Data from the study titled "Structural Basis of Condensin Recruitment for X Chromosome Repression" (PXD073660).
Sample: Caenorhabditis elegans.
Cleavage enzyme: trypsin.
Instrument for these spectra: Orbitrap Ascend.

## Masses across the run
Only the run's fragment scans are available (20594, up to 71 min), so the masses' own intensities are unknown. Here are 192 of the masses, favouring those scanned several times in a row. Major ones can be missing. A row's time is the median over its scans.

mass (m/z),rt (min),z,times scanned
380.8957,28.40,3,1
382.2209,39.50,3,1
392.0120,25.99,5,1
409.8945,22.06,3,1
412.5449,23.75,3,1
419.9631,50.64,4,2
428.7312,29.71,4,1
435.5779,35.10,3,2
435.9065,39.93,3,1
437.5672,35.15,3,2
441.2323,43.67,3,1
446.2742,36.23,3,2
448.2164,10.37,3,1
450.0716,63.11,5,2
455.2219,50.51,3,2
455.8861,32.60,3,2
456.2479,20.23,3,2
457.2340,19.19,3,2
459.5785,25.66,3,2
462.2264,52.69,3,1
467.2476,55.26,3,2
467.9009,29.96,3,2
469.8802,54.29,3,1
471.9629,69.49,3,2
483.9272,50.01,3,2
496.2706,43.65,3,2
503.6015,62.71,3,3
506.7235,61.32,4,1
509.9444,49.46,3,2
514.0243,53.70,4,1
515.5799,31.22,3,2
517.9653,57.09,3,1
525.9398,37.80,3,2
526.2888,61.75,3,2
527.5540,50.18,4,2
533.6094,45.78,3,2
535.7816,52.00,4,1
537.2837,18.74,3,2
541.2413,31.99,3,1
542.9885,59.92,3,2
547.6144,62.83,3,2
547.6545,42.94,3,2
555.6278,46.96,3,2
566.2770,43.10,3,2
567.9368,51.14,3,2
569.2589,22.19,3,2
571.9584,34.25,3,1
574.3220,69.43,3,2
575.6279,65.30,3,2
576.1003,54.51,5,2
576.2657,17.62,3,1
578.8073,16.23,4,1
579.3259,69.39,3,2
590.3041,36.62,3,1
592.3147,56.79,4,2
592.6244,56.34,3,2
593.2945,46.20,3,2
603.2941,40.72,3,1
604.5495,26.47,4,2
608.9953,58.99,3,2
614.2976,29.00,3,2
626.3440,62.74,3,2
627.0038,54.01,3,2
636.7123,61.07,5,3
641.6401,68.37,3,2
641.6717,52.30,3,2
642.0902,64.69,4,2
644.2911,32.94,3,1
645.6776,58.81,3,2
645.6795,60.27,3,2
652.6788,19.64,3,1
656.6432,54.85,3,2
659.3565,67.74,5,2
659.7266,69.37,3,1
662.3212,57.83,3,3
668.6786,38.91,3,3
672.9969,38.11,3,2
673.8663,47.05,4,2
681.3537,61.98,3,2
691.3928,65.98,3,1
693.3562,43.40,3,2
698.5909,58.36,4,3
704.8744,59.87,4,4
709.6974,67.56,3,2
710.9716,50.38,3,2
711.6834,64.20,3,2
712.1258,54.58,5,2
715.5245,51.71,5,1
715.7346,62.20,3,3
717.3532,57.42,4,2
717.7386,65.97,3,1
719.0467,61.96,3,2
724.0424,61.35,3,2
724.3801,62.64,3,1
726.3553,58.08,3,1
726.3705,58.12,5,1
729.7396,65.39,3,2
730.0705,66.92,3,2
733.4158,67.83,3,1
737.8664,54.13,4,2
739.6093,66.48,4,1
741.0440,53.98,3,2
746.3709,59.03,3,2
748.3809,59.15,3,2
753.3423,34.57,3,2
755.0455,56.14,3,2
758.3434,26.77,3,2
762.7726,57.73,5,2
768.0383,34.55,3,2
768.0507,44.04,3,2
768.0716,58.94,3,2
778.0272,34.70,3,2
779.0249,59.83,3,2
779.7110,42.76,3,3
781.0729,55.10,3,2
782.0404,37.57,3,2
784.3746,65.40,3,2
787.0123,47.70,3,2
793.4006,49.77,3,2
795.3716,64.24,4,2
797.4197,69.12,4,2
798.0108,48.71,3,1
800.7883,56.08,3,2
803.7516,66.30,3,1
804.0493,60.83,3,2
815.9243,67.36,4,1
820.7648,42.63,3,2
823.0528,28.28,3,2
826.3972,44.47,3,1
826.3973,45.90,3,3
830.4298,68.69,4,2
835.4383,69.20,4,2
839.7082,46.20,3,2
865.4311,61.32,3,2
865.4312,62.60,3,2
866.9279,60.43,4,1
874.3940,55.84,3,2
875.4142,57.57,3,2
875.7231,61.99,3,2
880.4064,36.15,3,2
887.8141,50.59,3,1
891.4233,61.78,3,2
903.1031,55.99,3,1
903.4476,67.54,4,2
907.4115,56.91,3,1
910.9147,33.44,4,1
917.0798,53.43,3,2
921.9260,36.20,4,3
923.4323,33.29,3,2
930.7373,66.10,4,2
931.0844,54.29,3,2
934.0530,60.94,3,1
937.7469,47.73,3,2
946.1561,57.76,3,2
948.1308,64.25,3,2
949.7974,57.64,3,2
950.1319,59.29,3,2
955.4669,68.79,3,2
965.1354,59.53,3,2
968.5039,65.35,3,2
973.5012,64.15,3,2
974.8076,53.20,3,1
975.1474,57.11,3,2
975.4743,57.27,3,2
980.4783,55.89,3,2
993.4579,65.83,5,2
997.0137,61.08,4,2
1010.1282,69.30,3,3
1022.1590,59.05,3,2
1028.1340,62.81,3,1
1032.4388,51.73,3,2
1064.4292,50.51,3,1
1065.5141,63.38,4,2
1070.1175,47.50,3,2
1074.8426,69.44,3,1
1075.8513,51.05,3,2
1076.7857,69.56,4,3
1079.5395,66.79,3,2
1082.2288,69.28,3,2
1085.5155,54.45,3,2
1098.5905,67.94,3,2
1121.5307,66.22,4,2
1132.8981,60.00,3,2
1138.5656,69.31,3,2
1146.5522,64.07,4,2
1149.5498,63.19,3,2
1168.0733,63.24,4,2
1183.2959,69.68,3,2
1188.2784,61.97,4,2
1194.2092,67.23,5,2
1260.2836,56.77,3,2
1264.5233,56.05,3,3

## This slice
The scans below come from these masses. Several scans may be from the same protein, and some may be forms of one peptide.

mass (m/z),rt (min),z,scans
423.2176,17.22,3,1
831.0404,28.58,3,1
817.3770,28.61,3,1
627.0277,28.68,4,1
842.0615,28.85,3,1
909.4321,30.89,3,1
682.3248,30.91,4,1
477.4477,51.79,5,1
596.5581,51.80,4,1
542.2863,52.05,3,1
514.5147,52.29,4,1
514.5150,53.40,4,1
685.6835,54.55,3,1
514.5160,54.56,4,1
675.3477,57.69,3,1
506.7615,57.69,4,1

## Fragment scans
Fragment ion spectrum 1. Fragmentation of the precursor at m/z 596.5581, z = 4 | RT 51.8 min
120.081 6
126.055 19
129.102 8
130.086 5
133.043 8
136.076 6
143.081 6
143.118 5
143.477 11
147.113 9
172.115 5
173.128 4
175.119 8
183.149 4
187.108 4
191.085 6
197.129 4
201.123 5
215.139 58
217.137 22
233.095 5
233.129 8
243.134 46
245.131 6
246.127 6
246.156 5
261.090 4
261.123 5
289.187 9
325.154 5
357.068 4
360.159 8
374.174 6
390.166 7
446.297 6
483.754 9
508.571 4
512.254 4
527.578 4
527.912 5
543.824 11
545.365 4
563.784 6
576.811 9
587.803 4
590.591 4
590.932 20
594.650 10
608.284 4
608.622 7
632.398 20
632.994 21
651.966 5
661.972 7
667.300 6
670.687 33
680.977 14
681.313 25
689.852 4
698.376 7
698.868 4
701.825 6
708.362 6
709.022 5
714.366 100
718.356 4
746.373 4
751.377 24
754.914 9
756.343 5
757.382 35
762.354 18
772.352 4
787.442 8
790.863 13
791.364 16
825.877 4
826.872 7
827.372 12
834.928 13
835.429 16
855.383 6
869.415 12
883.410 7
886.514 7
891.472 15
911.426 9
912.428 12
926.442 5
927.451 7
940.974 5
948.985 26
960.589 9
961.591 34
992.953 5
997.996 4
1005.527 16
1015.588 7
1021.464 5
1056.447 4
Assignments: y1 = 147.113 | y3 = 289.187 | y7 = 787.442 | y8 = 886.514 | y10 2+ = 576.811 | y12 2+ = 698.376 | y13 2+ = 754.914 | y14 2+ = 834.928 | y15 2+ = 891.472 | y15 3+ = 594.650 | y16 2+ = 948.985 | y16 3+ = 632.994 | y17 2+ = 1005.527 | y17 3+ = 670.687 | y18 3+ = 714.366 | y19 3+ = 757.382 | b2 = 243.134 | b3 = 374.174 | b19 3+ = 746.373 | y1-H2O = 129.102 | y1-NH3 = 130.086 | y2-NH3 = 201.123 | y12-NH3 2+ = 689.852 | a2 = 215.139 | int(AA) = 143.081 | int(ML-CO) = 217.137 | int(EM-CO) = 233.095 | int(ML) = 245.131 | int(EM) = 261.090 | int(MLD) = 360.159 | Imm-C(cam) = 133.043 | y14 2+ isotope = 835.429
Putative peptide: IEMLDLC[Carbamidomethyl]LKDHEVNIRDAAK, confident
Protein: Condensin complex subunit capg-1 (capg-1, G5EFJ4)

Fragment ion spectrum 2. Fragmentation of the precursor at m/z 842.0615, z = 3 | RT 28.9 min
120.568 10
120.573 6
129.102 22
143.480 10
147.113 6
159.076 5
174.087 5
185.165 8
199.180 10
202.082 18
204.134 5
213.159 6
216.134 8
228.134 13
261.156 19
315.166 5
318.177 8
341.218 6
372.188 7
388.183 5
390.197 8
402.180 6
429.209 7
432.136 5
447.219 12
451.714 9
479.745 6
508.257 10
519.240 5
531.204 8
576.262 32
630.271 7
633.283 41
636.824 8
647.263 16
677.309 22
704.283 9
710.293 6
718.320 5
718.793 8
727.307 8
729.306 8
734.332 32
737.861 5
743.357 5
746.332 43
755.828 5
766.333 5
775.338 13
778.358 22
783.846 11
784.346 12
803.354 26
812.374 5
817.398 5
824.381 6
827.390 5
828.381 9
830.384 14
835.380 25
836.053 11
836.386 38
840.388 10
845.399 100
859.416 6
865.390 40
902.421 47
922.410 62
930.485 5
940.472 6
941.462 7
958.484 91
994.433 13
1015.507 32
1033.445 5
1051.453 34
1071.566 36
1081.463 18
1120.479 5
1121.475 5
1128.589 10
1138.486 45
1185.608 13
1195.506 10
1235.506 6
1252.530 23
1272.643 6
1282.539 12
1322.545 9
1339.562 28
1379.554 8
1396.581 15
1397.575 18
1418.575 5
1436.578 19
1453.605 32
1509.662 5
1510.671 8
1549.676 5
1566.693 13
Assignments: y1 = 147.113 | y2 = 261.156 | y3 = 447.219 | y4 = 576.262 | y5 = 633.283 | y6 = 734.332 | y7 = 835.380 | y8 = 922.410 | y9 = 1051.453 | y10 = 1138.486 | y11 = 1252.530 | y12 = 1339.562 | y13 = 1453.605 | y13 2+ = 727.307 | y14 = 1566.693 | y14 2+ = 783.846 | y15 2+ = 840.388 | b2 = 216.134 | b6 = 647.263 | b7 = 746.332 | b8 = 845.399 | b9 = 958.484 | b9 2+ = 479.745 | b10 = 1071.566 | b11 = 1185.608 | b12 = 1272.643 | b12 2+ = 636.824 | y1-H2O = 129.102 | y3-H2O = 429.209 | y9-H2O = 1033.445 | y10-H2O = 1120.479 | y11-NH3 = 1235.506 | y12-NH3 = 1322.545 | y13-NH3 = 1436.578 | y13-NH3 2+ = 718.793 | y14-NH3 2+ = 775.338 | b7-NH3 = 729.306 | b8-H2O = 827.390 | b8-NH3 = 828.381 | b9-H2O = 940.472 | b9-NH3 = 941.462 | a9 = 930.485 | p-H2O 3+ = 836.053 | p-NH3 3+ = 836.386 | int(TG) = 159.076 | int(SN-CO) = 174.087 | int(VI-CO) = 185.165 | int(SN) = 202.082 | int(VI) = 213.159 | int(LN) = 228.134 | int(LNS) = 315.166 | int(ILN) = 341.218 | int(DSND) = 432.136 | y14 2+ isotope = 784.346 | y10-H2O isotope = 1121.475
Putative peptide: SKDSNDVVILNSNSESTTGEE[Carbamidomethyl]NK, tentative or SKDSNDVVILNSNSE[Carbamidomethyl]STTGEENK, doubtful or SKDSNDVVILNSNSESTTGE[Carbamidomethyl]ENK, doubtful
Protein: Condensin complex subunit capg-1 (capg-1, G5EFJ4), if the peptide is right

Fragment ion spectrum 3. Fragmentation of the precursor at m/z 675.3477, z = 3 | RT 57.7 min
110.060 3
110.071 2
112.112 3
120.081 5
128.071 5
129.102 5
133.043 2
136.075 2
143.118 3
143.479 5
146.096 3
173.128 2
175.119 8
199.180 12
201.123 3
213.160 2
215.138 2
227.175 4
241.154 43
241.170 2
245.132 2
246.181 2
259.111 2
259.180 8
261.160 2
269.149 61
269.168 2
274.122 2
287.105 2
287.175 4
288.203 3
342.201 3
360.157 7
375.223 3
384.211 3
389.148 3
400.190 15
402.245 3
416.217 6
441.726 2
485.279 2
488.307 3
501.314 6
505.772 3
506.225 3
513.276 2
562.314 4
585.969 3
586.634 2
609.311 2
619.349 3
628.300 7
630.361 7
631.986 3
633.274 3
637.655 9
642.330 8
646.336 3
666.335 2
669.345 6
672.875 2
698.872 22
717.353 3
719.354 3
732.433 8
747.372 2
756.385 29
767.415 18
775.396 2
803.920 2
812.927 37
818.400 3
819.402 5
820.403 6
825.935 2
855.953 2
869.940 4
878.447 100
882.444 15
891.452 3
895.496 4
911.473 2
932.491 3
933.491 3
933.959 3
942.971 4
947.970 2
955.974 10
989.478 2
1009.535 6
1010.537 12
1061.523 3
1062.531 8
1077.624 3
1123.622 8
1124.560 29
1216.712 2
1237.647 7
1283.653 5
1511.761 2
Assignments: y1 = 175.119 | y2 = 288.203 | y3 = 402.245 | y4 = 501.314 | y5 = 630.361 | y6 = 767.415 | y6 2+ = 384.211 | y7 = 882.444 | y7 2+ = 441.726 | y8 = 1010.537 | y8 2+ = 505.772 | y9 = 1123.622 | y9 2+ = 562.314 | y10 = 1283.653 | y10 2+ = 642.330 | y11 2+ = 698.872 | y12 = 1511.761 | y12 2+ = 756.385 | y13 2+ = 812.927 | y14 2+ = 878.447 | y14 3+ = 585.969 | y15 2+ = 942.971 | b2 = 269.149 | b3 = 400.190 | b4 = 513.276 | b5 = 628.300 | y13-H2O 2+ = 803.920 | y14-NH3 2+ = 869.940 | y15-H2O 2+ = 933.959 | a1 = 112.112 | a2 = 241.154 | a4 = 485.279 | p-H2O 3+ = 669.345 | int(ML) = 245.132 | int(LC[Carbamidomethyl]) = 274.122 | int(LDL) = 342.201 | int(MLD) = 360.157 | int(DLC[Carbamidomethyl]) = 389.148 | Imm-H = 110.071 | Imm-C(cam) = 133.043
Putative peptide: [Delta:H(2)C(2)]-IEMLDLC[Carbamidomethyl]LKDHEVNIR, leaning
Protein: Condensin complex subunit capg-1 (capg-1, G5EFJ4), if the peptide is right

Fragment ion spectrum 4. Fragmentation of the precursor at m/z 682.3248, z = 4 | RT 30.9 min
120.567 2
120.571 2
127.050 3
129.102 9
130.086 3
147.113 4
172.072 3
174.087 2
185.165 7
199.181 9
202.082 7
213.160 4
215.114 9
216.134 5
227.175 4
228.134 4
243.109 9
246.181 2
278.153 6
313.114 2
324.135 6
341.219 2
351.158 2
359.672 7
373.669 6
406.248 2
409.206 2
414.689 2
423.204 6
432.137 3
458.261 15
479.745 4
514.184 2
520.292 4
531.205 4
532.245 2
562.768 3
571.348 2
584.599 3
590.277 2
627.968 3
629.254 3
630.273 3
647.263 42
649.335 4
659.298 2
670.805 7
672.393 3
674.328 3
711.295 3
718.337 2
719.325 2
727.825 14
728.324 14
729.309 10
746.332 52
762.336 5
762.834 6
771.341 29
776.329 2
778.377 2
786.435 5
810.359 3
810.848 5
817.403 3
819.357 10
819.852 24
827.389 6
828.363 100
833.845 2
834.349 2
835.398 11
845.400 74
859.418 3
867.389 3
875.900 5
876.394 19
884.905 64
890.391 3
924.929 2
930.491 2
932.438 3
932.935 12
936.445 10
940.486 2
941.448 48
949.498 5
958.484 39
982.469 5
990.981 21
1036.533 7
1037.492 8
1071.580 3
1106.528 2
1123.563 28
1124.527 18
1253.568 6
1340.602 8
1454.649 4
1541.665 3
Assignments: y1 = 147.113 | y2 = 278.153 | y3 = 406.248 | y4 = 520.292 | y5 = 649.335 | y6 = 778.377 | y7 = 835.398 | y8 = 936.445 | y9 = 1037.492 | y10 = 1124.527 | y10 2+ = 562.768 | y11 = 1253.568 | y12 = 1340.602 | y12 2+ = 670.805 | y13 = 1454.649 | y13 2+ = 727.825 | y14 = 1541.665 | y14 2+ = 771.341 | y15 2+ = 828.363 | y16 2+ = 884.905 | y16 3+ = 590.277 | y17 2+ = 941.448 | y17 3+ = 627.968 | y18 2+ = 990.981 | b2 = 216.134 | b6 = 647.263 | b6 2+ = 324.135 | b7 = 746.332 | b7 2+ = 373.669 | b8 = 845.400 | b8 2+ = 423.204 | b9 = 958.484 | b9 2+ = 479.745 | y1-H2O = 129.102 | y1-NH3 = 130.086 | y14-H2O 2+ = 762.336 | y14-NH3 2+ = 762.834 | y15-H2O 2+ = 819.357 | y15-NH3 2+ = 819.852 | y16-H2O 2+ = 875.900 | y16-NH3 2+ = 876.394 | y17-H2O 2+ = 932.438 | y17-NH3 2+ = 932.935 | y18-NH3 2+ = 982.469 | b6-H2O = 629.254 | b7-H2O = 728.324 | b7-NH3 = 729.309 | b8-H2O = 827.389 | b8-NH3 2+ = 414.689 | a7 = 718.337 | a8 = 817.403 | a9 = 930.491 | int(SN-CO) = 174.087 | int(VI-CO) = 185.165 | int(IL-CO) = 199.181 | int(SN) = 202.082 | int(VI) = 213.160 | int(IL) = 227.175 | int(LN) = 228.134 | int(ILN) = 341.219 | int(DSND) = 432.137
Putative peptide: SKDSNDVVILNSNSESTTGEENKMK, confident
Protein: Condensin complex subunit capg-1 (capg-1, G5EFJ4)

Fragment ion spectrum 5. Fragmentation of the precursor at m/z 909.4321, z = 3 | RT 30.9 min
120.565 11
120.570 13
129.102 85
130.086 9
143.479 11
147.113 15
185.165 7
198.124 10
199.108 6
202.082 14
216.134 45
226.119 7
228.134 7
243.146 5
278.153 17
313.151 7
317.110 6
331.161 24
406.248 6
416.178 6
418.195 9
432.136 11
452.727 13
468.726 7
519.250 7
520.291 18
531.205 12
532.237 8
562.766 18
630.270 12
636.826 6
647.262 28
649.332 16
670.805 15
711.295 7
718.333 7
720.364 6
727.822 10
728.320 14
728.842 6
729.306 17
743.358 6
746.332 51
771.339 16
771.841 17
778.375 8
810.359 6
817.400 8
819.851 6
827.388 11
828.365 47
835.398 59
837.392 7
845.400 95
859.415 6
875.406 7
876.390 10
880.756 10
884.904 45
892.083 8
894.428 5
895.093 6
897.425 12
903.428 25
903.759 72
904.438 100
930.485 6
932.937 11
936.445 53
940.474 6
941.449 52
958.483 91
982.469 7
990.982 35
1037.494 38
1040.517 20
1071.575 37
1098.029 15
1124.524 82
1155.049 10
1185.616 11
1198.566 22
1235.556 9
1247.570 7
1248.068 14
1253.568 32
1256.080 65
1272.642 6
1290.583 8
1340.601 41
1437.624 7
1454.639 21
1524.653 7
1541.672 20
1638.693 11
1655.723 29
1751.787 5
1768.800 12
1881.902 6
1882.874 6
The same neutral mass as scan 4, in a different charge state and at about the same time. Shared peaks include that scan's y13, y13 2+, y14, y14 2+, y15 2+, y16 2+, y17 2+ and y18 2+.
Assignments: y1 = 147.113 | y2 = 278.153 | y3 = 406.248 | y4 = 520.291 | y5 = 649.332 | y6 = 778.375 | y7 = 835.398 | y8 = 936.445 | y8 2+ = 468.726 | y9 = 1037.494 | y9 2+ = 519.250 | y10 = 1124.524 | y10 2+ = 562.766 | y11 = 1253.568 | y12 = 1340.601 | y12 2+ = 670.805 | y13 = 1454.639 | y13 2+ = 727.822 | y14 = 1541.672 | y14 2+ = 771.339 | y15 = 1655.723 | y15 2+ = 828.365 | y16 = 1768.800 | y16 2+ = 884.904 | y17 = 1881.902 | y17 2+ = 941.449 | y18 2+ = 990.982 | y19 2+ = 1040.517 | y20 2+ = 1098.029 | y21 2+ = 1155.049 | y22 2+ = 1198.566 | y23 2+ = 1256.080 | b2 = 216.134 | b3 = 331.161 | b4 = 418.195 | b5 = 532.237 | b6 = 647.262 | b7 = 746.332 | b8 = 845.400 | b9 = 958.483 | b10 = 1071.575 | b11 = 1185.616 | b12 = 1272.642 | b12 2+ = 636.826 | b24 2+ = 1290.583 | y1-H2O = 129.102 | y1-NH3 = 130.086 | y11-H2O = 1235.556 | y13-NH3 = 1437.624 | y14-NH3 = 1524.653 | y15-NH3 = 1638.693 | y15-NH3 2+ = 819.851 | y16-NH3 = 1751.787 | y16-NH3 2+ = 876.390 | y17-NH3 2+ = 932.937 | y18-NH3 2+ = 982.469 | y23-NH3 2+ = 1247.570 | b2-H2O = 198.124 | b2-NH3 = 199.108 | b3-H2O = 313.151 | b7-H2O = 728.320 | b7-NH3 = 729.306 | b8-H2O = 827.388 | b9-H2O = 940.474 | a7 = 718.333 | a8 = 817.400 | a9 = 930.485 | p-H2O 3+ = 903.428 | p-NH3 3+ = 903.759 | int(SN) = 202.082 | int(LN) = 228.134 | int(NK) = 243.146 | int(DSN) = 317.110 | int(SNDV) = 416.178 | int(DSND) = 432.136 | y14 2+ isotope = 771.841 | y23-NH3 2+ isotope = 1248.068
Putative peptide: SKDSNDVVILNSNSESTTGEENKMK, confident
Protein: Condensin complex subunit capg-1 (capg-1, G5EFJ4)

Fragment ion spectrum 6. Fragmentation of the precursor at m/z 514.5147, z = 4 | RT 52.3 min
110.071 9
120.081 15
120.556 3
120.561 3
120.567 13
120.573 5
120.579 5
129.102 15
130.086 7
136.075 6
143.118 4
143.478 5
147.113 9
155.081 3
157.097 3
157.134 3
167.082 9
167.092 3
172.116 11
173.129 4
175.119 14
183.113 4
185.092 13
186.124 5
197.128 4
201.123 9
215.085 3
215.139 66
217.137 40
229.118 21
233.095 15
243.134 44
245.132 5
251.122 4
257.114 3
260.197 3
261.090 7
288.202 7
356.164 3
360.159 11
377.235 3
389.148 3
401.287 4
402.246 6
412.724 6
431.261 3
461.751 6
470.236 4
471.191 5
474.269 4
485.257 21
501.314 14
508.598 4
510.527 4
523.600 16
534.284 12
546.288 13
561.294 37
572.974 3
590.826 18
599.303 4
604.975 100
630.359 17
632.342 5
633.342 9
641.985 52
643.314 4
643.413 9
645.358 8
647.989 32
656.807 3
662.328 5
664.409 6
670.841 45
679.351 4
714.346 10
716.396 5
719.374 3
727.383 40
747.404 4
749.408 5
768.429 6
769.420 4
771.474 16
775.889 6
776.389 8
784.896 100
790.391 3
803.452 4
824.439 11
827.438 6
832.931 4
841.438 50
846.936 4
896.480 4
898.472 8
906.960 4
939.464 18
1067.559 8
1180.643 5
Relative to scan 1, the neutral mass is about 328.17 Da lighter. Shared peaks include that scan's b2. Shifted by that mass, divided by the ion's charge: scan 1's y10 2+ to 412.724 (y6 2+ here), y12 2+ to 534.284 (y8 2+ here), y13 2+ to 590.826 (y9 2+ here), y14 2+ to 670.841 (y10 2+ here), y15 2+ to 727.383 (y11 2+ here).
Assignments: y1 = 175.119 | y2 = 288.202 | y3 = 402.246 | y4 = 501.314 | y5 = 630.359 | y6 = 824.439 | y6 2+ = 412.724 | y7 = 939.464 | y7 2+ = 470.236 | y8 = 1067.559 | y8 2+ = 534.284 | y9 = 1180.643 | y9 2+ = 590.826 | y10 2+ = 670.841 | y11 2+ = 727.383 | y11 3+ = 485.257 | y12 2+ = 784.896 | y12 3+ = 523.600 | y13 2+ = 841.438 | y13 3+ = 561.294 | y14 2+ = 906.960 | y14 3+ = 604.975 | y15 3+ = 647.989 | b2 = 243.134 | y10-NH3 2+ = 662.328 | y12-H2O 2+ = 775.889 | y12-NH3 2+ = 776.389 | y13-NH3 2+ = 832.931 | b3-H2O = 356.164 | a2 = 215.139 | int(LD-CO) = 201.123 | int(ML-CO) = 217.137 | int(LD) = 229.118 | int(EM-CO) = 233.095 | int(ML) = 245.132 | int(EM) = 261.090 | int(MLD) = 360.159 | int(DLC[Carbamidomethyl]) = 389.148 | Imm-H = 110.071
Putative peptide: IEMLDLC[Carbamidomethyl]LKDH[Carbamidomethyl]EVNIR, fairly confident
Protein: Condensin complex subunit capg-1 (capg-1, G5EFJ4)

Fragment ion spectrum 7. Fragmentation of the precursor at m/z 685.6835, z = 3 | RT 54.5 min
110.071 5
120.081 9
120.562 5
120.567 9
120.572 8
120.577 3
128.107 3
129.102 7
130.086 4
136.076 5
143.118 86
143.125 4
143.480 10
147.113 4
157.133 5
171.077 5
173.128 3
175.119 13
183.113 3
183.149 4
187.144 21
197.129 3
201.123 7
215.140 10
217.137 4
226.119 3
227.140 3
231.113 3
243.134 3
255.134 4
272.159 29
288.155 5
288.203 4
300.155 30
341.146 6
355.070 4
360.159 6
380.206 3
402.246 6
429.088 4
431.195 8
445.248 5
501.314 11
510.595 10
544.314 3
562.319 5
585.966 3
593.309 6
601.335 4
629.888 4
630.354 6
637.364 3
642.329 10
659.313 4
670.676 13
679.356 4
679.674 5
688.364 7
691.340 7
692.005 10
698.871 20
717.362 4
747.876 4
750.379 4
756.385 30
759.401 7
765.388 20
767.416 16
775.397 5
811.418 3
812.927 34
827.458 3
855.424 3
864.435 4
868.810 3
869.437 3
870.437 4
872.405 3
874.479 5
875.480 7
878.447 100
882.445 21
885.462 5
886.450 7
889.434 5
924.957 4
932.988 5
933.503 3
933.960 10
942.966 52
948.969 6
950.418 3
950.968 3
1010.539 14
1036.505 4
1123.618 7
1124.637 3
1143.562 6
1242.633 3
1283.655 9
The same neutral mass as scan 6, at another charge, but 2 min later. A modification may sit on another residue here, which would move the fragments between the two sites. The peaks in common include scan 6's y1, y2, y3, y4 and y5.
Assignments: y1 = 175.119 | y2 = 288.203 | y3 = 402.246 | y4 = 501.314 | y5 = 630.354 | y6 = 767.416 | y7 = 882.445 | y8 = 1010.539 | y9 = 1123.618 | y9 2+ = 562.319 | y10 = 1283.655 | y10 2+ = 642.329 | y11 2+ = 698.871 | y12 2+ = 756.385 | y13 2+ = 812.927 | y14 2+ = 878.447 | y14 3+ = 585.966 | y15 2+ = 942.966 | b2 = 300.155 | b3 = 431.195 | b5 = 659.313 | y7-H2O = 864.435 | y12-NH3 2+ = 747.876 | y14-H2O 2+ = 869.437 | y15-H2O 2+ = 933.960 | a1 = 143.118 | a2 = 272.159 | p-H2O 3+ = 679.674 | int(MLD) = 360.159 | Imm-H = 110.071
Putative peptide: [Carbamidomethyl]-IEMLDLC[Carbamidomethyl]LKDHEVNIR, leaning
Protein: Condensin complex subunit capg-1 (capg-1, G5EFJ4), if the peptide is right

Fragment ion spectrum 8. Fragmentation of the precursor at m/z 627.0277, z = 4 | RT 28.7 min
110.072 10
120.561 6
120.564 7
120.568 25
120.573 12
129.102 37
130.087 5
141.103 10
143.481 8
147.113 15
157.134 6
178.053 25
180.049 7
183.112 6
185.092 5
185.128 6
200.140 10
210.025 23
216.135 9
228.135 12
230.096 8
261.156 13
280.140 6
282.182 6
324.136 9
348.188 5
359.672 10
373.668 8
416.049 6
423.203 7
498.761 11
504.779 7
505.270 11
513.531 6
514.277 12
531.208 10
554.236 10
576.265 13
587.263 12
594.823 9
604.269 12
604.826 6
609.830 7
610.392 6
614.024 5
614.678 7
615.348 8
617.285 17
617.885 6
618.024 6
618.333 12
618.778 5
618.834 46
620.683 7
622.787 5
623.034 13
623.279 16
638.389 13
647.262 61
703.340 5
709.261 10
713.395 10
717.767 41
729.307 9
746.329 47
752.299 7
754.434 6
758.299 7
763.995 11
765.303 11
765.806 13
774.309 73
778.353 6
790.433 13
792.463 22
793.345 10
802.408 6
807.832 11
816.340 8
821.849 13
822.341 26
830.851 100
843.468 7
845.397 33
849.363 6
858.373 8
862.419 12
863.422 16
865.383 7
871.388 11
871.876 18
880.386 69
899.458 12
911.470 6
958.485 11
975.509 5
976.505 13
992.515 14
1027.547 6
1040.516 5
Against scan 4, the neutral mass is about 221.19 Da lighter. Shared peaks include scan 4's b6, b6 2+, b7, b7 2+, b8, b8 2+, b9 and y1. Shifted by that mass, divided by the ion's charge: scan 4's y15 2+ to 717.767 (y13 2+ here), y16 2+ to 774.309 (y14 2+ here), y17 2+ to 830.851 (y15 2+ here), y18 2+ to 880.386 (y16 2+ here).
Assignments: y1 = 147.113 | y2 = 261.156 | y5 = 576.265 | y7 = 778.353 | y8 = 865.383 | y13 2+ = 717.767 | y14 2+ = 774.309 | y15 2+ = 830.851 | y16 2+ = 880.386 | b2 = 216.135 | b6 = 647.262 | b6 2+ = 324.136 | b7 = 746.329 | b7 2+ = 373.668 | b8 = 845.397 | b8 2+ = 423.203 | b9 = 958.485 | y1-H2O = 129.102 | y1-NH3 = 130.087 | y13-NH3 2+ = 709.261 | y14-H2O 2+ = 765.303 | y14-NH3 2+ = 765.806 | y15-H2O 2+ = 821.849 | y15-NH3 2+ = 822.341 | y16-H2O 2+ = 871.388 | y16-NH3 2+ = 871.876 | b7-NH3 = 729.307 | int(LN-CO) = 200.140 | int(LN) = 228.135
Putative peptide: SKDSNDVVILNSNSESTTGEENK and a calcium ion in place of two protons (+37.947 Da), position not fixed by the fragments, fairly confident
Protein: Condensin complex subunit capg-1 (capg-1, G5EFJ4)

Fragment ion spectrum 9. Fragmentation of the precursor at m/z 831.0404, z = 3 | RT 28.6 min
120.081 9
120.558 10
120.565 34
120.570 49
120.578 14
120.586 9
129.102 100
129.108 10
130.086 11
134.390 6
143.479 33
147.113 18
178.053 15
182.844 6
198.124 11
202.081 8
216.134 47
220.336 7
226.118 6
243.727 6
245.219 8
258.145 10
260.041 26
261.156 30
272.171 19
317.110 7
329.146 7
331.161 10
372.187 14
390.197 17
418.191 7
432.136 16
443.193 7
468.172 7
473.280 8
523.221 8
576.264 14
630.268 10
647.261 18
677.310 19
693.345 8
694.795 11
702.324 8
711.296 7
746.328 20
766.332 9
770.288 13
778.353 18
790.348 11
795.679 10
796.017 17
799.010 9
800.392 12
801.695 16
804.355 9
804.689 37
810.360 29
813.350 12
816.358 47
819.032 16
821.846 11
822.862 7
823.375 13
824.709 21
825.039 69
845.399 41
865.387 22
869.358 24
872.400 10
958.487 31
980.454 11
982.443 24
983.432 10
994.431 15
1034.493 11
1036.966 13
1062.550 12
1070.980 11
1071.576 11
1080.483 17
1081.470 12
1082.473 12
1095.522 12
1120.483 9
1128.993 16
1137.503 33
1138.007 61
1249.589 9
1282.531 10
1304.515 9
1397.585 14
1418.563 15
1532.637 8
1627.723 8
Compared with scan 8, the neutral mass is about 13.98 Da lighter. The peaks in common include scan 8's b2, y1, y2, y5, y7 and y8.
Assignments: y1 = 147.113 | y2 = 261.156 | y3 = 390.197 | y5 = 576.264 | y6 = 677.310 | y7 = 778.353 | y8 = 865.387 | y9 = 994.431 | y10 = 1081.470 | y12 = 1282.531 | b2 = 216.134 | b3 = 331.161 | b4 = 418.191 | b7 = 770.288 | b8 = 869.358 | b9 = 982.443 | b10 = 1095.522 | y1-H2O = 129.102 | y1-NH3 = 130.086 | y3-H2O = 372.187 | y14-H2O 2+ = 746.328 | b2-H2O = 198.124 | p-H2O 3+ = 825.039 | int(DSN) = 317.110 | y10 isotope = 1082.473
Putative peptide: SKDSNDVVILNSNSESTTGEENK + an aluminium ion in place of three protons (+23.958 Da) (site open), fairly confident
Protein: Condensin complex subunit capg-1 (capg-1, G5EFJ4)

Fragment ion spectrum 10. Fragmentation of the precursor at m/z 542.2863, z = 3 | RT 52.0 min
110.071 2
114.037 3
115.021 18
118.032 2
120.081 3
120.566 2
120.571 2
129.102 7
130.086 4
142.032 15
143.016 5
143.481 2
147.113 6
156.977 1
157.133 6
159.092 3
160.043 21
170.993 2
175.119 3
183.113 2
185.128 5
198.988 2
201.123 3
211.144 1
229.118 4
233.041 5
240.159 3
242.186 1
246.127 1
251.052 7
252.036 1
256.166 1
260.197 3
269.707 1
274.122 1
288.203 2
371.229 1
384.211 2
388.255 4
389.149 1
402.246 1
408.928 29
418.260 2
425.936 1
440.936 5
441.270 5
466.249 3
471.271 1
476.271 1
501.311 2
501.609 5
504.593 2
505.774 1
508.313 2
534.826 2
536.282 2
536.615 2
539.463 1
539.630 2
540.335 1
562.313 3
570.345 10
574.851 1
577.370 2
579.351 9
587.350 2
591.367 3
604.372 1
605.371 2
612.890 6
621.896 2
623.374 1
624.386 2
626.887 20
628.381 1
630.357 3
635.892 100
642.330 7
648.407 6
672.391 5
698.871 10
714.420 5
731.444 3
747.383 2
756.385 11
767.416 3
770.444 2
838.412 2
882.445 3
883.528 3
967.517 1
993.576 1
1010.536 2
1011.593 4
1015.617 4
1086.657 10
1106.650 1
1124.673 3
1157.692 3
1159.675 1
Relative to scan 6, this peptide measures about 430.19 Da lighter. The peaks in common include that scan's y1, y2, y3, y4 and y5. Shifted by that mass, divided by the ion's charge: scan 6's y15 3+ to 504.593 (y12 3+ here).
Assignments: y1 = 175.119 | y2 = 288.203 | y3 = 402.246 | y4 = 501.311 | y5 = 630.357 | y6 = 767.416 | y6 2+ = 384.211 | y7 = 882.445 | y8 = 1010.536 | y8 2+ = 505.774 | y9 2+ = 562.313 | y10 2+ = 642.330 | y11 2+ = 698.871 | y11 3+ = 466.249 | y12 2+ = 756.385 | y12 3+ = 504.593 | b2 = 229.118 | y12-H2O 2+ = 747.383 | a2 = 201.123 | p-H2O 3+ = 536.282 | p-NH3 3+ = 536.615 | Imm-H = 110.071
Putative peptide: LDLC[Carbamidomethyl]LKDHEVNIR, fairly confident
Protein: Condensin complex subunit capg-1 (capg-1, G5EFJ4)

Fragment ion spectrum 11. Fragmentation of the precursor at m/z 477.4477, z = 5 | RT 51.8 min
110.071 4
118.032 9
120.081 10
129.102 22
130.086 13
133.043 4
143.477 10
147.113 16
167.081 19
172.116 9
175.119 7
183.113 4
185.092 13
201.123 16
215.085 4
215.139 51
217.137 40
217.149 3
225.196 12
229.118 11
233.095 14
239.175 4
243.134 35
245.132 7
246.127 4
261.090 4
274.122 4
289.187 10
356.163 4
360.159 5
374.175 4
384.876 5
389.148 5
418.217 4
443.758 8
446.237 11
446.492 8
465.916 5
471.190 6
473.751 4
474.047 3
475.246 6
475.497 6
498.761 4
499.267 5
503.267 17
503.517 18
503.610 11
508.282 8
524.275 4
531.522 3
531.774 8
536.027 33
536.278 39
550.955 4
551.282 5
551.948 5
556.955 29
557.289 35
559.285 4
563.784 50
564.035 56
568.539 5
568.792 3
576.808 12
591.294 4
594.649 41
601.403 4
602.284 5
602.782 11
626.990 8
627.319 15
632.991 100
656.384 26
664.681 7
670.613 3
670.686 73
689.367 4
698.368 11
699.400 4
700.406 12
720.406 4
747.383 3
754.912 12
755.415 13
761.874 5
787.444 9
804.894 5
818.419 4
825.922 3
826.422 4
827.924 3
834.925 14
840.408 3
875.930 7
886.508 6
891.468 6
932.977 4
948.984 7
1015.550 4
The same neutral mass as scan 1, in a different charge state and at about the same time. Recurring here: that scan's y12 2+, y13 2+, y14 2+, y15 2+, y15 3+, y16 2+, y16 3+ and y17 3+.
Assignments: y1 = 147.113 | y3 = 289.187 | y7 = 787.444 | y8 = 886.508 | y8 2+ = 443.758 | y9 = 1015.550 | y9 2+ = 508.282 | y10 2+ = 576.808 | y10 3+ = 384.876 | y12 2+ = 698.368 | y12 3+ = 465.916 | y13 2+ = 754.912 | y13 3+ = 503.610 | y14 2+ = 834.925 | y14 3+ = 556.955 | y15 2+ = 891.468 | y15 3+ = 594.649 | y16 2+ = 948.984 | y16 3+ = 632.991 | y17 3+ = 670.686 | b2 = 243.134 | b3 = 374.175 | b5 = 602.284 | y1-H2O = 129.102 | y1-NH3 = 130.086 | y2-NH3 = 201.123 | y12-H2O 2+ = 689.367 | y14-H2O 2+ = 825.922 | b3-H2O = 356.163 | a2 = 215.139 | p-NH3 5+ = 474.047 | int(ML-CO) = 217.137 | int(LD) = 229.118 | int(EM-CO) = 233.095 | int(ML) = 245.132 | int(LC[Carbamidomethyl]-CO) = 246.127 | int(EM) = 261.090 | int(LC[Carbamidomethyl]) = 274.122 | int(MLD) = 360.159 | int(DLC[Carbamidomethyl]) = 389.148 | Imm-H = 110.071 | Imm-C(cam) = 133.043 | y14 3+ isotope = 557.289 | y13 2+ isotope = 755.415 | y14-H2O 2+ isotope = 826.422
Putative peptide: IEMLDLC[Carbamidomethyl]LKDHEVNIRDAAK, confident
Protein: Condensin complex subunit capg-1 (capg-1, G5EFJ4)

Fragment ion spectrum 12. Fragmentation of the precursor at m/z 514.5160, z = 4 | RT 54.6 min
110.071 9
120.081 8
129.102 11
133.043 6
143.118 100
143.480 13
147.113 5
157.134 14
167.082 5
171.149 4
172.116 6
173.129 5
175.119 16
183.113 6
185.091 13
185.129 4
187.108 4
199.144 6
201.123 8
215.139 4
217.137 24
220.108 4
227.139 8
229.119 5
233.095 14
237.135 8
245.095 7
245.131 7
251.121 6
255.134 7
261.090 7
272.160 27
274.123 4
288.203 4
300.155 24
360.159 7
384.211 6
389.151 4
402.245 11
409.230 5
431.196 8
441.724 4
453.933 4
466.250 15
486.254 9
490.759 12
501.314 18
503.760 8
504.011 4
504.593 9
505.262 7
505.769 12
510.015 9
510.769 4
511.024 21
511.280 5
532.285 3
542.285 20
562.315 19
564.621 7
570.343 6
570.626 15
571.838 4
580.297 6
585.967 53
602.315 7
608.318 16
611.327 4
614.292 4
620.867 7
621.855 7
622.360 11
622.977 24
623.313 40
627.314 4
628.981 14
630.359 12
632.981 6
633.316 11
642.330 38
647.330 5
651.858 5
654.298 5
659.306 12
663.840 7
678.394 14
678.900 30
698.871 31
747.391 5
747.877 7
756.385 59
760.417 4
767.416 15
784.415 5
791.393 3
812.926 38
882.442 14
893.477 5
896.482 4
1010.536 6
Same precursor as scan 6, but 2 min later. A modification may sit on another residue here, which would move the fragments between the two sites. Recurring here: scan 6's y1, y2, y3, y4 and y5.
Assignments: y1 = 175.119 | y2 = 288.203 | y3 = 402.245 | y4 = 501.314 | y5 = 630.359 | y6 = 767.416 | y6 2+ = 384.211 | y7 = 882.442 | y7 2+ = 441.724 | y8 = 1010.536 | y8 2+ = 505.769 | y9 2+ = 562.315 | y10 2+ = 642.330 | y11 2+ = 698.871 | y11 3+ = 466.250 | y12 2+ = 756.385 | y12 3+ = 504.593 | y13 2+ = 812.926 | y13 3+ = 542.285 | y14 3+ = 585.967 | b2 = 300.155 | b3 = 431.196 | b5 = 659.306 | y12-NH3 2+ = 747.877 | a2 = 272.160 | p-H2O 4+ = 510.015 | int(LD-CO) = 201.123 | int(ML-CO) = 217.137 | int(LD) = 229.119 | int(ML) = 245.131 | int(LC[Carbamidomethyl]) = 274.123 | int(MLD) = 360.159 | int(DLC[Carbamidomethyl]) = 389.151 | Imm-H = 110.071 | Imm-C(cam) = 133.043
Putative peptide: IE[Carbamidomethyl]MLDLC[Carbamidomethyl]LKDHEVNIR, tentative or [Carbamidomethyl]-IEMLDLC[Carbamidomethyl]LKDHEVNIR, doubtful
Protein: Condensin complex subunit capg-1 (capg-1, G5EFJ4)

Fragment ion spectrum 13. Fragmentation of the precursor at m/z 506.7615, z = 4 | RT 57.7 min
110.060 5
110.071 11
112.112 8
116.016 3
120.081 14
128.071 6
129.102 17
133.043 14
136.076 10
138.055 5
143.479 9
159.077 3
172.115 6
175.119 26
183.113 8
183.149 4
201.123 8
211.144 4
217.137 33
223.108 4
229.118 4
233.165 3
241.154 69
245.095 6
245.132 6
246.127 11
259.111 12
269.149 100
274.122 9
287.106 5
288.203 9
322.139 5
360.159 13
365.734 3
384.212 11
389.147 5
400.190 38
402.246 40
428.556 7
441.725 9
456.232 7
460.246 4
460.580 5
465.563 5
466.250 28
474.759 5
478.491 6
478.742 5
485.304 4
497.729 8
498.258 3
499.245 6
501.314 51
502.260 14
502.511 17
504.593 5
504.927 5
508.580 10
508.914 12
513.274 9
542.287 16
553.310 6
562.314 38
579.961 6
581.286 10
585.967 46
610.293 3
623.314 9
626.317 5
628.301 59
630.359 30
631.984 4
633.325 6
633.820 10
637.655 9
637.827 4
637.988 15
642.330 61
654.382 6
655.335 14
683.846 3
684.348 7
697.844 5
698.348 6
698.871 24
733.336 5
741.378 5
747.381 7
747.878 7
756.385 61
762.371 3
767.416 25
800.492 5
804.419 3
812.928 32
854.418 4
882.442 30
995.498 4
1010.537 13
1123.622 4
Relative to scan 6, the neutral mass is about 31.01 Da lighter. Recurring here: that scan's y1, y2, y3, y4 and y5.
Assignments: y1 = 175.119 | y2 = 288.203 | y3 = 402.246 | y4 = 501.314 | y5 = 630.359 | y6 = 767.416 | y6 2+ = 384.212 | y7 = 882.442 | y7 2+ = 441.725 | y8 = 1010.537 | y9 = 1123.622 | y9 2+ = 562.314 | y10 2+ = 642.330 | y10 3+ = 428.556 | y11 2+ = 698.871 | y11 3+ = 466.250 | y12 2+ = 756.385 | y12 3+ = 504.593 | y13 2+ = 812.928 | y13 3+ = 542.287 | y14 3+ = 585.967 | b2 = 269.149 | b3 = 400.190 | b4 = 513.274 | b5 = 628.301 | b6 = 741.378 | b11 2+ = 697.844 | b11 3+ = 465.563 | b12 2+ = 762.371 | b12 3+ = 508.580 | y9-H2O 2+ = 553.310 | y10-H2O 2+ = 633.325 | y10-NH3 2+ = 633.820 | y12-H2O 2+ = 747.381 | y12-NH3 2+ = 747.878 | y13-NH3 2+ = 804.419 | b5-H2O = 610.293 | a1 = 112.112 | a2 = 241.154 | p-H2O 4+ = 502.260 | p-NH3 4+ = 502.511 | int(LD-CO) = 201.123 | int(ML-CO) = 217.137 | int(LD) = 229.118 | int(ML) = 245.132 | int(LC[Carbamidomethyl]-CO) = 246.127 | int(LC[Carbamidomethyl]) = 274.122 | int(MLD) = 360.159 | int(DLC[Carbamidomethyl]) = 389.147 | Imm-H = 110.071 | Imm-C(cam) = 133.043 | y12 3+ isotope = 504.927 | b12 3+ isotope = 508.914 | b11 2+ isotope = 698.348
Putative peptide: [Delta:H(2)C(2)]-IEMLDLC[Carbamidomethyl]LKDHEVNIR, fairly confident
Protein: Condensin complex subunit capg-1 (capg-1, G5EFJ4)

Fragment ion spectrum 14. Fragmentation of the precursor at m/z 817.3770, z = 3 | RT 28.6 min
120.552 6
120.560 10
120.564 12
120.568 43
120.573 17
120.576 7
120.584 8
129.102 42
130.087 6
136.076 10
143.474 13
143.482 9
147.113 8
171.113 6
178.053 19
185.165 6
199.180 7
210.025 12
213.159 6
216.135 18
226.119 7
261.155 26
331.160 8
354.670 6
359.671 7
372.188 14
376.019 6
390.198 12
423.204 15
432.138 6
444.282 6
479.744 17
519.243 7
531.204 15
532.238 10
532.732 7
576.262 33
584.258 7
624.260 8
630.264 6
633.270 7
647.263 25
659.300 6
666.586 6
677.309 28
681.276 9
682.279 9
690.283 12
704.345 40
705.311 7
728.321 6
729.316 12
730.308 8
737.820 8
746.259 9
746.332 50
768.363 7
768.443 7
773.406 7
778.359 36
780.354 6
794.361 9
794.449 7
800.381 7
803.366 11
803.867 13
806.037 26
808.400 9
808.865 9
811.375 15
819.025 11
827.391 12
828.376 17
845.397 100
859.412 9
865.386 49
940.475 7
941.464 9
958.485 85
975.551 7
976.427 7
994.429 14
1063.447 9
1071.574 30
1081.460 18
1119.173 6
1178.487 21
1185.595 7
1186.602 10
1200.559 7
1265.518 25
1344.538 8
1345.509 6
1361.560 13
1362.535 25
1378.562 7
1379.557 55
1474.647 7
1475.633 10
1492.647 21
Compared with scan 9, the neutral mass is about 40.99 Da lighter. Shared peaks include scan 9's y2, y3, y5, y6, y7, y8, y9 and y10.
Assignments: y1 = 147.113 | y2 = 261.155 | y3 = 390.198 | y4 = 519.243 | y5 = 576.262 | y6 = 677.309 | y7 = 778.359 | y8 = 865.386 | y9 = 994.429 | y10 = 1081.460 | y11 = 1178.487 | y12 = 1265.518 | y12 2+ = 633.270 | y13 = 1379.557 | y13 2+ = 690.283 | y14 = 1492.647 | y15 2+ = 803.366 | b2 = 216.135 | b3 = 331.160 | b5 = 532.238 | b6 = 647.263 | b7 = 746.332 | b8 = 845.397 | b8 2+ = 423.204 | b9 = 958.485 | b9 2+ = 479.744 | b10 = 1071.574 | b11 = 1185.595 | y1-H2O = 129.102 | y1-NH3 = 130.087 | y3-H2O = 372.188 | y6-H2O = 659.300 | y9-H2O = 976.427 | y10-H2O = 1063.447 | y10-NH3 2+ = 532.732 | y12-H2O 2+ = 624.260 | y13-H2O = 1361.560 | y13-NH3 = 1362.535 | y13-H2O 2+ = 681.276 | y14-H2O = 1474.647 | y14-NH3 = 1475.633 | y14-H2O 2+ = 737.820 | y15-H2O 2+ = 794.361 | b7-H2O = 728.321 | b7-NH3 = 729.316 | b8-H2O = 827.391 | b8-NH3 = 828.376 | b9-H2O = 940.475 | b9-NH3 = 941.464 | p-H2O 3+ = 811.375 | int(VI-CO) = 185.165 | int(VI) = 213.159 | int(DSND) = 432.138 | y15 2+ isotope = 803.867
Putative peptide: SKDSNDVVILNSN[Ammonia-loss]SESTTGEENK, leaning
Protein: Condensin complex subunit capg-1 (capg-1, G5EFJ4), if the peptide is right

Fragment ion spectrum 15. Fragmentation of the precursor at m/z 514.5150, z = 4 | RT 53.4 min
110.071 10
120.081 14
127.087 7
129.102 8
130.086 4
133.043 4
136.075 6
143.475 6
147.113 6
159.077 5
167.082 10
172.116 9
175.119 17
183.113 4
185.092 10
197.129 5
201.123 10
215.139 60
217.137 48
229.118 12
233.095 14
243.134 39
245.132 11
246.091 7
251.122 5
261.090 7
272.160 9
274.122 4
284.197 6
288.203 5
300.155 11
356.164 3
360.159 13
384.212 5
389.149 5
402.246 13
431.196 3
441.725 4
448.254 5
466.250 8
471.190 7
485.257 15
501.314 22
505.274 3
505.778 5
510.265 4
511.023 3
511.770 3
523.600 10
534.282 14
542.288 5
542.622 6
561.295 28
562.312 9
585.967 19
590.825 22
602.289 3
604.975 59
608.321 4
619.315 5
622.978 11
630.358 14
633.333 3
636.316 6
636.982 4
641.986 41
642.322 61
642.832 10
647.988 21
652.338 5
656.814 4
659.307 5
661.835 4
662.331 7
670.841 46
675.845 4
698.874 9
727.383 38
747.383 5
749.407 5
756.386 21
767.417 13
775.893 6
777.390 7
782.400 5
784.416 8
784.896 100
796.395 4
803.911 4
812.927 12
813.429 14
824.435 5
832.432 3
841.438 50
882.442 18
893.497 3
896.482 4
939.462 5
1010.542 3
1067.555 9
Same precursor as scan 6. A modification may sit on another residue here, which would move the fragments between the two sites. Shared peaks include scan 6's y11 2+, y11 3+, y12 2+, y12 3+, y13 2+, y13 3+, y14 3+ and y15 3+.
Assignments: y1 = 175.119 | y2 = 288.203 | y3 = 402.246 | y4 = 501.314 | y5 = 630.358 | y6 = 767.417 | y6 2+ = 384.212 | y7 = 882.442 | y7 2+ = 441.725 | y8 = 1067.555 | y8 2+ = 534.282 | y9 2+ = 590.825 | y10 2+ = 670.841 | y11 2+ = 727.383 | y11 3+ = 485.257 | y12 2+ = 784.896 | y12 3+ = 523.600 | y13 2+ = 841.438 | y13 3+ = 561.295 | y14 3+ = 604.975 | y15 3+ = 647.988 | b2 = 243.134 | b5 = 602.289 | y6-H2O = 749.407 | y10-H2O 2+ = 661.835 | y10-NH3 2+ = 662.331 | y12-H2O 2+ = 775.893 | y13-H2O 2+ = 832.432 | b3-H2O = 356.164 | a2 = 215.139 | int(LD-CO) = 201.123 | int(ML-CO) = 217.137 | int(LD) = 229.118 | int(EM-CO) = 233.095 | int(ML) = 245.132 | int(EM) = 261.090 | int(LC[Carbamidomethyl]) = 274.122 | int(MLD) = 360.159 | int(DLC[Carbamidomethyl]) = 389.149 | Imm-H = 110.071 | Imm-C(cam) = 133.043
Putative peptide: IEMLDLC[Carbamidomethyl]LK[Carbamidomethyl]DHEVNIR, leaning
Protein: Condensin complex subunit capg-1 (capg-1, G5EFJ4), if the peptide is right

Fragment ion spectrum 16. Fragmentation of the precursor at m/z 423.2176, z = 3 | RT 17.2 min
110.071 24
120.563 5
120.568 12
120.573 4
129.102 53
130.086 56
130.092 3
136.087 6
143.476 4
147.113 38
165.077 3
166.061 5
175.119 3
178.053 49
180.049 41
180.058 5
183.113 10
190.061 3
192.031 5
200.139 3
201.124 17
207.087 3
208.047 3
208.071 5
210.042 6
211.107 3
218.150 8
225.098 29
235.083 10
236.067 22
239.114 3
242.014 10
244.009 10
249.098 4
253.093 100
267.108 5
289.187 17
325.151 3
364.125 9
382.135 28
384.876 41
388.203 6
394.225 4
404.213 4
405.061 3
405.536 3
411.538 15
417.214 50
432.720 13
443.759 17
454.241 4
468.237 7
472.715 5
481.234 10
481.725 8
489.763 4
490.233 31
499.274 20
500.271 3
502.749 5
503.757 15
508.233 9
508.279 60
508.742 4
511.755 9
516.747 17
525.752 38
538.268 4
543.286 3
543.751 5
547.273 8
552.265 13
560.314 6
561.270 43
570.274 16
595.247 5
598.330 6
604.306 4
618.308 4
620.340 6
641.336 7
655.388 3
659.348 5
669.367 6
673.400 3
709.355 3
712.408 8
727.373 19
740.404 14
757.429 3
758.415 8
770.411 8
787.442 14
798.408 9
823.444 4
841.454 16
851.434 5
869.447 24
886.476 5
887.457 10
Relative to scan 11, the neutral mass is about 1115.57 Da lighter. Shared peaks include that scan's y1, y3, y7, y8 2+, y9 2+ and y10 3+.
Assignments: y1 = 147.113 | y2 = 218.150 | y3 = 289.187 | y4 = 404.213 | y5 = 560.314 | y6 = 673.400 | y7 = 787.442 | y7 2+ = 394.225 | y8 2+ = 443.759 | y9 2+ = 508.279 | y10 3+ = 384.876 | b2 = 253.093 | b3 = 382.135 | b5 = 595.247 | b7 2+ = 432.720 | b8 2+ = 490.233 | b9 2+ = 525.752 | b10 2+ = 561.270 | y1-H2O = 129.102 | y1-NH3 = 130.086 | y2-H2O = 200.139 | y2-NH3 = 201.124 | y5-NH3 = 543.286 | y6-H2O = 655.388 | y7-NH3 = 770.411 | y9-H2O 2+ = 499.274 | b2-H2O = 235.083 | b3-H2O = 364.125 | b9-H2O 2+ = 516.747 | b10-H2O 2+ = 552.265 | a2 = 225.098 | p-H2O 3+ = 417.214 | int(HE-CO) = 239.114 | int(HE-H2O) = 249.098 | int(HE) = 267.108 | Imm-H = 110.071
Putative peptide: DHEVNIRDAAK, confident
Protein: Condensin complex subunit capg-1 (capg-1, G5EFJ4)

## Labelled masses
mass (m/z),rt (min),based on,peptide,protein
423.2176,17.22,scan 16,DHEVNIRDAAK,capg-1
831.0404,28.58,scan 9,SKDSNDVVILNSNSESTTGEENK with an aluminium ion in place of three protons (+23.958 Da); the site is not settled,capg-1
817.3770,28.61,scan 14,SKDSNDVVILNSN[Ammonia-loss]SESTTGEENK (uncertain),"capg-1, if the peptide is right"
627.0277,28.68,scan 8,SKDSNDVVILNSNSESTTGEENK with a calcium ion in place of two protons (+37.947 Da); the site is not settled,capg-1
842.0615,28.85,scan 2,SKDSNDVVILNSNSESTTGEE[Carbamidomethyl]NK (only a guess),"capg-1, if the peptide is right"
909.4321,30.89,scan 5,SKDSNDVVILNSNSESTTGEENKMK,capg-1
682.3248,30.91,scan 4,SKDSNDVVILNSNSESTTGEENKMK,capg-1
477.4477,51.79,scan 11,IEMLDLC[Carbamidomethyl]LKDHEVNIRDAAK,capg-1
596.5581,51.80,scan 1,IEMLDLC[Carbamidomethyl]LKDHEVNIRDAAK,capg-1
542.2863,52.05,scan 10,LDLC[Carbamidomethyl]LKDHEVNIR,capg-1
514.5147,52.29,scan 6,IEMLDLC[Carbamidomethyl]LKDH[Carbamidomethyl]EVNIR,capg-1
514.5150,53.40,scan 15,IEMLDLC[Carbamidomethyl]LK[Carbamidomethyl]DHEVNIR (uncertain),"capg-1, if the peptide is right"
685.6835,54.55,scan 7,[Carbamidomethyl]-IEMLDLC[Carbamidomethyl]LKDHEVNIR (uncertain),"capg-1, if the peptide is right"
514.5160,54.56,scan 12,IE[Carbamidomethyl]MLDLC[Carbamidomethyl]LKDHEVNIR (site uncertain),capg-1
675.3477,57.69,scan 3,[Delta:H(2)C(2)]-IEMLDLC[Carbamidomethyl]LKDHEVNIR (uncertain),"capg-1, if the peptide is right"
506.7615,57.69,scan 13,[Delta:H(2)C(2)]-IEMLDLC[Carbamidomethyl]LKDHEVNIR,capg-1

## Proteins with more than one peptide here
- Scans 1, 4, 5, 6, 8, 9, 10, 11, 12, 13 and 16: 6 peptides of Condensin complex subunit capg-1 (capg-1, G5EFJ4). These scans cover residues 341-360 and 380-404 of its 1153 residues. Scans 2, 3, 7, 14 and 15 may belong here too.